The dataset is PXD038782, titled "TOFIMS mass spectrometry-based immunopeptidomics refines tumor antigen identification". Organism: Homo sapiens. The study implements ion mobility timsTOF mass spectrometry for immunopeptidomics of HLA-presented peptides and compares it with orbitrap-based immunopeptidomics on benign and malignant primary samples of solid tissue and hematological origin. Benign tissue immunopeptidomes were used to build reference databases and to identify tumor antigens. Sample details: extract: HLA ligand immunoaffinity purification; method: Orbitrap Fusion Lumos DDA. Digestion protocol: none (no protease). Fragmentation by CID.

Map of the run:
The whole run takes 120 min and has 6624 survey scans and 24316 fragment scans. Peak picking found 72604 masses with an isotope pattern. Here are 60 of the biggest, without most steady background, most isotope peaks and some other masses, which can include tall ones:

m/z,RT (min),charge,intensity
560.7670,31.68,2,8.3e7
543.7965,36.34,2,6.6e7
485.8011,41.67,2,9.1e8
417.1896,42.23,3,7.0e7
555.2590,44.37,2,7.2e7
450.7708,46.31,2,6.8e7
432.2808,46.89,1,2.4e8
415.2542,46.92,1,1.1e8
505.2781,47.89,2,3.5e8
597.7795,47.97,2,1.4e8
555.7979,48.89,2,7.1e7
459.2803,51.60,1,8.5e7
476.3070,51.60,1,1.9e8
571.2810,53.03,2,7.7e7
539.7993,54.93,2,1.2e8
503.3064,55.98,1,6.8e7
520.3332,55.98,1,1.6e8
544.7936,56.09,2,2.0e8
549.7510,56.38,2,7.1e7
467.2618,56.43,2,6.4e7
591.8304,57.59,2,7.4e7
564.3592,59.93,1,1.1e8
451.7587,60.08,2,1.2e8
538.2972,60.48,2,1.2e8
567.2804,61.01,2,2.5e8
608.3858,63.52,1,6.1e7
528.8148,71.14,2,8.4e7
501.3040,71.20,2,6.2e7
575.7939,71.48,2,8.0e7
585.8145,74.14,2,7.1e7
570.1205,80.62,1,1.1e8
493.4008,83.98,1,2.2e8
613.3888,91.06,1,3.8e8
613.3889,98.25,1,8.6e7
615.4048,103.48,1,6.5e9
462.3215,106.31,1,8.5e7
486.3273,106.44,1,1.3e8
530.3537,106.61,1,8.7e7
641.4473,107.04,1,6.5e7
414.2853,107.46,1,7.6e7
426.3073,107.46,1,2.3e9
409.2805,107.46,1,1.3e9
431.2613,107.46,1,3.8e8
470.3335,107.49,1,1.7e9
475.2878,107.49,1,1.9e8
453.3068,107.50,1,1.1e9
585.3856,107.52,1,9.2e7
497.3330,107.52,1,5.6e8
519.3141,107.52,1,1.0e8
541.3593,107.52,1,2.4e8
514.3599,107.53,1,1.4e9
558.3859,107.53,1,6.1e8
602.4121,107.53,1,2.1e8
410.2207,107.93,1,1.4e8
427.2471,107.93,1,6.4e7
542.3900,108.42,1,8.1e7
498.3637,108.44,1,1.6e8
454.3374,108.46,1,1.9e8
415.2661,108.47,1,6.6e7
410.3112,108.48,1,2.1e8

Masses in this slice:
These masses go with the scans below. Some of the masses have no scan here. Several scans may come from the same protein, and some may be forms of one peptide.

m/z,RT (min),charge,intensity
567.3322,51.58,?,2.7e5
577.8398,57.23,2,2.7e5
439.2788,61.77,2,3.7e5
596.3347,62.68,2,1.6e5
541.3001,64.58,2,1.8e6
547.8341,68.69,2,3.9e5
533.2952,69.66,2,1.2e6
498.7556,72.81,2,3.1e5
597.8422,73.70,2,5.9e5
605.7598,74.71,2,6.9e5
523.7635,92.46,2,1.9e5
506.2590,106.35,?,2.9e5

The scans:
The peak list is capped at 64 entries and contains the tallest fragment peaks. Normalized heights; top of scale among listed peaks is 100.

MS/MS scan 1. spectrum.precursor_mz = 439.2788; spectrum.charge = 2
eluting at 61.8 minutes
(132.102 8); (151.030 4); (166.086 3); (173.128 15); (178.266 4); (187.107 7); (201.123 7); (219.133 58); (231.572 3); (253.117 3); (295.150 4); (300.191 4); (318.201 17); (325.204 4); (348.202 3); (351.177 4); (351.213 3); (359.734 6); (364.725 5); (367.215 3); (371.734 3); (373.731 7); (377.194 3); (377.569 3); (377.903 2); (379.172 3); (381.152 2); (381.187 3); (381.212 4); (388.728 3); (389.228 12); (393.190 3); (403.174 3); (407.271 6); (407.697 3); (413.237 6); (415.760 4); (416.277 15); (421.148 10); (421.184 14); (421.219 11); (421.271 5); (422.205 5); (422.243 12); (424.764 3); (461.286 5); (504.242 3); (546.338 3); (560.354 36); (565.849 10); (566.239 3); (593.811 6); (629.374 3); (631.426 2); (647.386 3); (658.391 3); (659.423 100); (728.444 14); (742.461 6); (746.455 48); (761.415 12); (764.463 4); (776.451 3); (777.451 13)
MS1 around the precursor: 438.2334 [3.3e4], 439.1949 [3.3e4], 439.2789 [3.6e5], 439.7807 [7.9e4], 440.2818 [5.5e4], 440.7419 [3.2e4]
Suggested sequence: LPHLVVSI - 0.99
Peak labels: y(1) (132.102), y(2) (219.133), y(3) (318.201), y(7) (764.463), b(3) (348.202), b(4) (461.286), b(5) (560.354), b(6) (659.423), b(7) (746.455), b(7)++ (373.731), y(2)-H2O (201.123), y(3)-H2O (300.191), y(6)-H2O++ (325.204), b(7)-H2O (728.444), b(7)-H2O++ (364.725), a(6) (631.426), internal VS (187.107), internal PHLVV (546.338)

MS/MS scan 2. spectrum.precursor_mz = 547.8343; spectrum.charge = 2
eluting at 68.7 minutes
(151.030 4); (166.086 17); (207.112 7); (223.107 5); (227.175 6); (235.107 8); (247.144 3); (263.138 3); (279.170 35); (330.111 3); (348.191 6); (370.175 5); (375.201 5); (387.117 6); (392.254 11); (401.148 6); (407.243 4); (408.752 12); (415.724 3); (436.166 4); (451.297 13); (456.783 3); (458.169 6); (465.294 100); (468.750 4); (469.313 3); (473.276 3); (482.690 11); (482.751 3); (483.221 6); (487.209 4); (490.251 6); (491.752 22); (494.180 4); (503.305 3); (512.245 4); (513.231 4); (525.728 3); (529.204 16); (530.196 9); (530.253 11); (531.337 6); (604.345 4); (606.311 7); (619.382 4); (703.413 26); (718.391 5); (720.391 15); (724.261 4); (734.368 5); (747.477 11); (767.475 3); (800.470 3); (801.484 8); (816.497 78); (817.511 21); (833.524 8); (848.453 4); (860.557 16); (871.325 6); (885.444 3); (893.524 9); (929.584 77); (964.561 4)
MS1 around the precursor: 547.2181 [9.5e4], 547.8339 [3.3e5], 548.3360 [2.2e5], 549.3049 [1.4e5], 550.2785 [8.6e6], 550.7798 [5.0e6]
Suggested sequence: AYLKQVLLF - 0.99
Peak labels: y(1) (166.086), y(2) (279.170), y(3) (392.254), y(5) (619.382), y(6) (747.477), y(7) (860.557), b(2) (235.107), b(3) (348.191), b(5) (604.345), b(6) (703.413), b(7) (816.497), b(7)++ (408.752), b(8) (929.584), b(8)++ (465.294), b(8)-NH3++ (456.783), a(2) (207.112), internal LL (227.175), internal LKQV (469.313)

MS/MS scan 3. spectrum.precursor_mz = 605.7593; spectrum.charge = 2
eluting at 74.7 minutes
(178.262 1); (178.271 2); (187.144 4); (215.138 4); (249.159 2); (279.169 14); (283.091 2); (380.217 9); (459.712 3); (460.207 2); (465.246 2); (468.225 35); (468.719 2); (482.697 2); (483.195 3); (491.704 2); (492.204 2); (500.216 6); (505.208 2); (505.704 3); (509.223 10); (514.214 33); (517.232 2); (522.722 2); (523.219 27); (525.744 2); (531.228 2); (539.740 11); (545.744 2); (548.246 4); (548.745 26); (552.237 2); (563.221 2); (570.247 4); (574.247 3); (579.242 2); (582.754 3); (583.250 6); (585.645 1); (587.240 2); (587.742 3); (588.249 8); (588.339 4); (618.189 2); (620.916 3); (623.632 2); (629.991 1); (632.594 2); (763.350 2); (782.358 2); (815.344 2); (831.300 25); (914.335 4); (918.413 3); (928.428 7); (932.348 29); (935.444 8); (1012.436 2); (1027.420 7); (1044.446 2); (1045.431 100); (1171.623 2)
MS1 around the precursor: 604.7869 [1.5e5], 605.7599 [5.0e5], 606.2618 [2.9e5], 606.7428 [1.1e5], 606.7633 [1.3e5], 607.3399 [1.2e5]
Suggested sequence: unidentified

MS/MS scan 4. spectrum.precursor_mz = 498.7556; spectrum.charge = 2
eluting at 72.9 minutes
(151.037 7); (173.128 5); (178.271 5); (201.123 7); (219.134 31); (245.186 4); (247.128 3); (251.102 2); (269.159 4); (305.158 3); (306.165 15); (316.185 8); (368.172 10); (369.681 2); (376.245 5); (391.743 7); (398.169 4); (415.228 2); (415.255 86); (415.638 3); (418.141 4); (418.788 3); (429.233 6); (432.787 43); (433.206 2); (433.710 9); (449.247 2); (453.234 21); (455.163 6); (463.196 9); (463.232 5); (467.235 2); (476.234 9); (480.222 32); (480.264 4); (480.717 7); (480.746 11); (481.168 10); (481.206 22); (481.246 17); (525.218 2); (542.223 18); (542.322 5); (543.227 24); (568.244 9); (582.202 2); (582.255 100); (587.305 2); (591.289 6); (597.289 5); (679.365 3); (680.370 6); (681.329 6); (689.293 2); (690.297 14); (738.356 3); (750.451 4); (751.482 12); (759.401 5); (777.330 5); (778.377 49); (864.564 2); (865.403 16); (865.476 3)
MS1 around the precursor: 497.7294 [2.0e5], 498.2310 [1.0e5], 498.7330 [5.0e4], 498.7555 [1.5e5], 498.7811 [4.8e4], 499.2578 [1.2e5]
Suggested sequence: VYFGDPVSL - 0.99
Peak labels: y(2) (219.134), y(4) (415.255), y(6) (587.305), b(5) (582.255), b(7) (778.377), b(8) (865.403), y(2)-H2O (201.123)
Probably mixed in: SYFGSFSSL/2 at m/z 497.73, with b(2) (251.102), y(3) (306.165), b(3) (398.169), y(4) (453.234), b(5) (542.223), y(6) (597.289), b(6) (689.293)

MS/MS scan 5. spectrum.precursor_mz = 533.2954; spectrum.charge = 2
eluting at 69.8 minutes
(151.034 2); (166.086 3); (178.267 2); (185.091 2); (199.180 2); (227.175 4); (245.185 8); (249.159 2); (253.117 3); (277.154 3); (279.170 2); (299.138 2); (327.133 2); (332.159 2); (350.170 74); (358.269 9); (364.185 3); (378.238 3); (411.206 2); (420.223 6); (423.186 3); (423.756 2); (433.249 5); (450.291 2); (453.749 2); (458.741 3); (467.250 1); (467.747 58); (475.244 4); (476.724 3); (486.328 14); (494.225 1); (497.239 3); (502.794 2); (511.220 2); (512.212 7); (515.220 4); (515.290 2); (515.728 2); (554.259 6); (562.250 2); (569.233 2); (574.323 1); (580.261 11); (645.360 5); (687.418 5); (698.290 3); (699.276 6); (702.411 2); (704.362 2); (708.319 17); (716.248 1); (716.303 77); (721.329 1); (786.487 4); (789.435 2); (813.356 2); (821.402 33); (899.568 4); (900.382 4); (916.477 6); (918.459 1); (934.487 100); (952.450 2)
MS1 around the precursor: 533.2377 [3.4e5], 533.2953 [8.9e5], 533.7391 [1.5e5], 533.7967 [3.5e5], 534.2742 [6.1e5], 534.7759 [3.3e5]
Suggested sequence: LYSSEQLLI - 0.99
Peak labels: y(2) (245.185), y(3) (358.269), y(4) (486.328), y(7) (789.435), b(2) (277.154), b(3) (364.185), b(5) (580.261), b(6) (708.319), b(7) (821.402), b(8) (934.487), y(2)-H2O (227.175), b(5)-H2O (562.250), b(8)-H2O (916.477), a(2) (249.159)
Probably mixed in: YYGQGFPSF/2 at m/z 533.24, with y(1) (166.086), y(2) (253.117), b(2) (327.133), y(3) (350.170), y(4) (497.239), b(4) (512.212), y(5) (554.259), b(5) (569.233), b(6) (716.303), b(7) (813.356), b(8) (900.382)

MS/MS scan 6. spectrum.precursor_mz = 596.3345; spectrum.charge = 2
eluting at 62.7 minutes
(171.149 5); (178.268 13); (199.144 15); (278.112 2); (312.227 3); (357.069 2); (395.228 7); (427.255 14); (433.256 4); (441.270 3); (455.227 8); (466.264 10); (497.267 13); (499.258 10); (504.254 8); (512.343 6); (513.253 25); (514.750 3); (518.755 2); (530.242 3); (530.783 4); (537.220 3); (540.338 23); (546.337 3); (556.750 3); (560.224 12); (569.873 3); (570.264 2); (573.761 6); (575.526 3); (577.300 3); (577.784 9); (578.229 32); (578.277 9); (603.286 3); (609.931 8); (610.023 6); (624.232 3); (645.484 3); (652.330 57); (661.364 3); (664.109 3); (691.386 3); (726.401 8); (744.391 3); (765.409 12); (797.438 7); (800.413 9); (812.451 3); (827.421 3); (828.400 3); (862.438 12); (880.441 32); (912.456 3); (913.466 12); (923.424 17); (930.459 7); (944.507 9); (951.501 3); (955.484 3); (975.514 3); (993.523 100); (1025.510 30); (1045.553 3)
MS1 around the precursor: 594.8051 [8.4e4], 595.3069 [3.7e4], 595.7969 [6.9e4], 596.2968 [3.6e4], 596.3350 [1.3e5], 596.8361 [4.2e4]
Suggested sequence: VVIDLGEAFTK - 0.99
Peak labels: y(3) (395.228), y(4) (466.264), y(6) (652.330), y(7) (765.409), y(8) (880.441), y(9) (993.523), y(9)++ (497.267), b(2) (199.144), b(3) (312.227), b(4) (427.255), b(5) (540.338), b(7) (726.401), b(8) (797.438), b(9) (944.507), b(10) (1045.553), y(5)-H2O (577.300), y(5)-NH3 (578.277), y(9)-H2O (975.514), a(2) (171.149), a(5) (512.343), internal VIDL (441.270)
Probably mixed in: RYILDGSGYF/2 at m/z 595.80, with b(3) (433.256), b(4) (546.337), b(5) (661.364), b(8) (862.438), b(9) (1025.510)

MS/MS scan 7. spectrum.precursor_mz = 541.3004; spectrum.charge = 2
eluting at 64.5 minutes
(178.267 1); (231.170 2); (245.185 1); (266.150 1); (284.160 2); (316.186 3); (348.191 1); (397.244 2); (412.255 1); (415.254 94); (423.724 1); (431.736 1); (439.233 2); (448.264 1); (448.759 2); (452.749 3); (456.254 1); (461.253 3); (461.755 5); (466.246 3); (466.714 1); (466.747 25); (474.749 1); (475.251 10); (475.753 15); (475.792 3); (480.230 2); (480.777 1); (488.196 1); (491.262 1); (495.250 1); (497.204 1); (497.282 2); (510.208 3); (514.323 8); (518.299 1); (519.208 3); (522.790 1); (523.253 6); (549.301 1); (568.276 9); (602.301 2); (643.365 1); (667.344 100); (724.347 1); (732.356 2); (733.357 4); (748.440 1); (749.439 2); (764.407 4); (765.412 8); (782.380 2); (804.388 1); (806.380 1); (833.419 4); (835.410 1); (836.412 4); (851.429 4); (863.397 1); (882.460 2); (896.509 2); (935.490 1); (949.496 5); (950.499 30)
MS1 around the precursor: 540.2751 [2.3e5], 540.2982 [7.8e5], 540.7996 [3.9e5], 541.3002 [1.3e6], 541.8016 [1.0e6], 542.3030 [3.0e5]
Suggested sequence: KYFEVPSVL - 0.99
Peak labels: y(2) (231.170), y(4) (415.254), y(5) (514.323), y(6) (643.365), b(3) (439.233), b(4) (568.276), b(5) (667.344), b(7) (851.429), b(8) (950.499), b(8)++ (475.753), y(4)-H2O (397.244), y(8)-H2O (935.490), b(7)-H2O (833.419), b(8)-H2O++ (466.747), internal VPS-H2O (266.150), internal VPS (284.160)

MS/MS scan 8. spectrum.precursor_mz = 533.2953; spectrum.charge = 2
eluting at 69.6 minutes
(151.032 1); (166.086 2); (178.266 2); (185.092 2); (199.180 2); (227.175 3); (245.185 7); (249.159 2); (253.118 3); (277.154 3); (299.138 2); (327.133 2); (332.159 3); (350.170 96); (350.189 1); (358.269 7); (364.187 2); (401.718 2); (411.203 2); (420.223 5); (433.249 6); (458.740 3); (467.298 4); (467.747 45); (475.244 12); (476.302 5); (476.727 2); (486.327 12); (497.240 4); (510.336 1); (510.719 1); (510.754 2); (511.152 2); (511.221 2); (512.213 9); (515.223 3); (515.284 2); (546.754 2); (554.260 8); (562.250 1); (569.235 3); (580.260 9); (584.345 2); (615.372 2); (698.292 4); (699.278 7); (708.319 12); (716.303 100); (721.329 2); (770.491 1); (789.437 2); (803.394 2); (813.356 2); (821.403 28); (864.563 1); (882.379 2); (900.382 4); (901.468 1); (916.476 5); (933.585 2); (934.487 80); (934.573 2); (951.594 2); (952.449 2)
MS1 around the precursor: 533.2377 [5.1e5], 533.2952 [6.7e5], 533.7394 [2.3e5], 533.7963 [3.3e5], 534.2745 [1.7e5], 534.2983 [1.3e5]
The same precursor as scan 5 and at about the same time. The peaks in common include that scan's b(5), b(6), b(7), b(8), y(2), y(3), y(4) and y(7).
Suggested sequence: LYSSEQLLI - 0.99
Peak labels: y(2) (245.185), y(3) (358.269), y(4) (486.327), y(5) (615.372), y(7) (789.437), b(2) (277.154), b(3) (364.187), b(5) (580.260), b(6) (708.319), b(7) (821.403), b(8) (934.487), y(2)-H2O (227.175), b(5)-H2O (562.250), b(7)-H2O (803.394), b(8)-H2O (916.476), a(2) (249.159)
Probably mixed in: YYGQGFPSF/2 at m/z 533.24, with y(1) (166.086), y(2) (253.118), b(2) (327.133), y(3) (350.170), y(4) (497.240), b(4) (512.213), y(5) (554.260), b(5) (569.235), b(6) (716.303), b(7) (813.356), b(8) (900.382)

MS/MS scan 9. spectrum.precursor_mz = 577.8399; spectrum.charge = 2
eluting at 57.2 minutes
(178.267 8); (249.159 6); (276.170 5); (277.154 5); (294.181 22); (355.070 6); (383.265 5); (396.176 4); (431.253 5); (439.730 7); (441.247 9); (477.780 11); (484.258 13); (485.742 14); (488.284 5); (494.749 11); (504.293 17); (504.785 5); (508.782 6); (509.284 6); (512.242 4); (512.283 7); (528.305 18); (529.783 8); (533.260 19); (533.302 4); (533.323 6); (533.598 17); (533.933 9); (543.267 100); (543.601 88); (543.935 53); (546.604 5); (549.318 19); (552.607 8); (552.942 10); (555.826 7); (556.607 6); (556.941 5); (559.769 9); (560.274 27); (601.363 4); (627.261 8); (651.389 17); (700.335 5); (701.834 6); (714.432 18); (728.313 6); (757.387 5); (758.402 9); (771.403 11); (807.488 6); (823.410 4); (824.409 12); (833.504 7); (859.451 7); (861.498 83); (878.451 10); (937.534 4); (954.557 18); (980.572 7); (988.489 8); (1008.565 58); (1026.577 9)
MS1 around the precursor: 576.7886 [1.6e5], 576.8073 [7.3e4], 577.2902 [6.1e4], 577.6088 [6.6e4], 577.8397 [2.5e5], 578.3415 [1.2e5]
Suggested sequence: VTFRPLFFK - 0.99
Peak labels: y(2) (294.181), y(3) (441.247), y(5) (651.389), y(6) (807.488), y(7) (954.557), y(7)++ (477.780), y(8)++ (528.305), b(4) (504.293), b(6) (714.432), b(7) (861.498), b(7)++ (431.253), b(8) (1008.565), b(8)++ (504.785), y(2)-H2O (276.170), y(2)-NH3 (277.154), y(7)-NH3 (937.534), a(7) (833.504), a(8) (980.572)

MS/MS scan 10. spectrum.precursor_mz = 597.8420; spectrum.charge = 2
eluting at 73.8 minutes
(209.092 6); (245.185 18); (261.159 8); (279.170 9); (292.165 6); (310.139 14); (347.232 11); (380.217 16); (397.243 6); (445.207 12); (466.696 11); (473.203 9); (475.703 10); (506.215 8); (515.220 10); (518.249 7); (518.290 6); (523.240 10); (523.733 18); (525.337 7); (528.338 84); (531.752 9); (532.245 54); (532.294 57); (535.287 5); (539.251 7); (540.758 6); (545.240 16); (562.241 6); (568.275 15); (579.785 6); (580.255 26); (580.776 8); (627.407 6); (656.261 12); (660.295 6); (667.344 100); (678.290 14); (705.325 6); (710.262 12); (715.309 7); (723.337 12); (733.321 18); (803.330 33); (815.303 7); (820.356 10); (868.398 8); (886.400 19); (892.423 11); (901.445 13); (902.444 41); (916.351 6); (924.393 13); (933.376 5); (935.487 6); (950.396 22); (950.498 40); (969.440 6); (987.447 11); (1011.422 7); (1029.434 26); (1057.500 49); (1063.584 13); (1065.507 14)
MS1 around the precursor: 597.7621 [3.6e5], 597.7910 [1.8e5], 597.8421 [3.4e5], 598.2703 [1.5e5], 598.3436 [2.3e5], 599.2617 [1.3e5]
Against scan 7, the neutral mass is about 113.08 Da heavier. Recurring here: that scan's b(4), b(5) and b(8). Moved by the same mass, divided by the ion's charge: scan 7's b(8)++ to 532.294 (b(9)++ here), y(4) to 528.338 (y(5) here), y(5) to 627.407 (y(6) here).
Suggested sequence: KYFEVPSVLL - 0.99
Peak labels: y(2) (245.185), y(5) (528.338), y(6) (627.407), b(2) (292.165), b(4) (568.275), b(5) (667.344), b(8) (950.498), b(9) (1063.584), b(9)++ (532.294), internal PSVL (397.243), internal YFEV (539.251)

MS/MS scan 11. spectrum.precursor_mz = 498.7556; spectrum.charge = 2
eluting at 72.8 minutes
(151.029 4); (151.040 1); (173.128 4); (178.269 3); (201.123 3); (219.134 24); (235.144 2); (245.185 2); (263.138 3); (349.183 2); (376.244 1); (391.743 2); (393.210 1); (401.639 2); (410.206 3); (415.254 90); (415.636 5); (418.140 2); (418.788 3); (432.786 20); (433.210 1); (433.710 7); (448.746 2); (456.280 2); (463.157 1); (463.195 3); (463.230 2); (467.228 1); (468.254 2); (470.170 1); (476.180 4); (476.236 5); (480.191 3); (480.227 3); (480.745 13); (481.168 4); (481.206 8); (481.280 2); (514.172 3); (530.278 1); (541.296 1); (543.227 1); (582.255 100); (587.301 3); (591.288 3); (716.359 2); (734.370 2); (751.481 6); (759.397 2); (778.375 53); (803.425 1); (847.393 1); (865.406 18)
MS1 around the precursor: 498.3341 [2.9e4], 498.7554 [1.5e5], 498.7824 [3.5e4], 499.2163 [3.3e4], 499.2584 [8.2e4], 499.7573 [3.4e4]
Same precursor as scan 4 and at about the same time. Shared peaks include that scan's b(5), b(7), b(8), y(2), y(4) and y(6).
Suggested sequence: VYFGDPVSL - 0.99
Peak labels: y(2) (219.134), y(4) (415.254), y(5) (530.278), y(6) (587.301), y(7) (734.370), b(2) (263.138), b(3) (410.206), b(4) (467.228), b(5) (582.255), b(7) (778.375), b(8) (865.406), y(2)-H2O (201.123), y(7)-H2O (716.359), b(8)-H2O (847.393), a(2) (235.144)

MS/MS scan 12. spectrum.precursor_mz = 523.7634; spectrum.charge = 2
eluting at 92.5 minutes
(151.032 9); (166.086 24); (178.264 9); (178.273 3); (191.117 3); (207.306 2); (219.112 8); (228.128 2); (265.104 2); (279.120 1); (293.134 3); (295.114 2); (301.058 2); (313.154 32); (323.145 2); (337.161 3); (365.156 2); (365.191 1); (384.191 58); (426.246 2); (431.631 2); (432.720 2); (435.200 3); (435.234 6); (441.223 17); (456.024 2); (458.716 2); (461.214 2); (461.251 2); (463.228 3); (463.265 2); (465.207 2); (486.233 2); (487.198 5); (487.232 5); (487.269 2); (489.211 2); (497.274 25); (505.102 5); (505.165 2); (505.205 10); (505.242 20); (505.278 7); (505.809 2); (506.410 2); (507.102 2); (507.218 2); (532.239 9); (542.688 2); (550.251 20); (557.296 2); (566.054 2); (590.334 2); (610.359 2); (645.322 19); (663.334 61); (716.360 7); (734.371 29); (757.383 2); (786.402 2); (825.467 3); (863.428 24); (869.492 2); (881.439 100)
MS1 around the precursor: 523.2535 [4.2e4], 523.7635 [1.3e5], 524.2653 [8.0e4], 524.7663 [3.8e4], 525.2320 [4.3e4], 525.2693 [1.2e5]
Suggested sequence: EYGSIIAFF - 0.99
Peak labels: y(1) (166.086), y(2) (313.154), y(3) (384.191), y(4) (497.274), y(5) (610.359), b(5) (550.251), b(6) (663.334), b(7) (734.371), b(8) (881.439), b(5)-H2O (532.239), b(6)-H2O (645.322), b(7)-H2O (716.360), b(8)-H2O (863.428), internal AF-CO (191.117), internal AF (219.112)

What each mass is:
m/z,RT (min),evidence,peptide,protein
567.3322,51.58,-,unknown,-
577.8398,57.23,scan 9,VTFRPLFFK,HEATR1
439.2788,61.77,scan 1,LPHLVVSI,HEATR1
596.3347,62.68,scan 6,VVIDLGEAFTK,ACTR10
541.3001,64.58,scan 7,KYFEVPSVL,ACTR10
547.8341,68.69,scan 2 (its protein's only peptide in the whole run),AYLKQVLLF,INPP5F (rests on one peptide)
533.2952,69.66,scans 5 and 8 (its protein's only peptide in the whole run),LYSSEQLLI,DDIT4 (rests on one peptide)
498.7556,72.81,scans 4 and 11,VYFGDPVSL,GNPAT
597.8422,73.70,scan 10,KYFEVPSVLL,ACTR10
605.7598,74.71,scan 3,unknown,-
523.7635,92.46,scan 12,EYGSIIAFF,NUP214
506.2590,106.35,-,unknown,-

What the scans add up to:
- Scans 1 and 9: 2 peptides of HEAT repeat-containing protein 1 (HEATR1, Q9H583). These scans cover residues 351-358 and 1910-1918 of its 2144 residues.
- Scans 6, 7 and 10: 3 peptides of Actin-related protein 10 (ACTR10, Q9NZ32). These scans cover residues 16-26 and 111-120 of its 417 residues.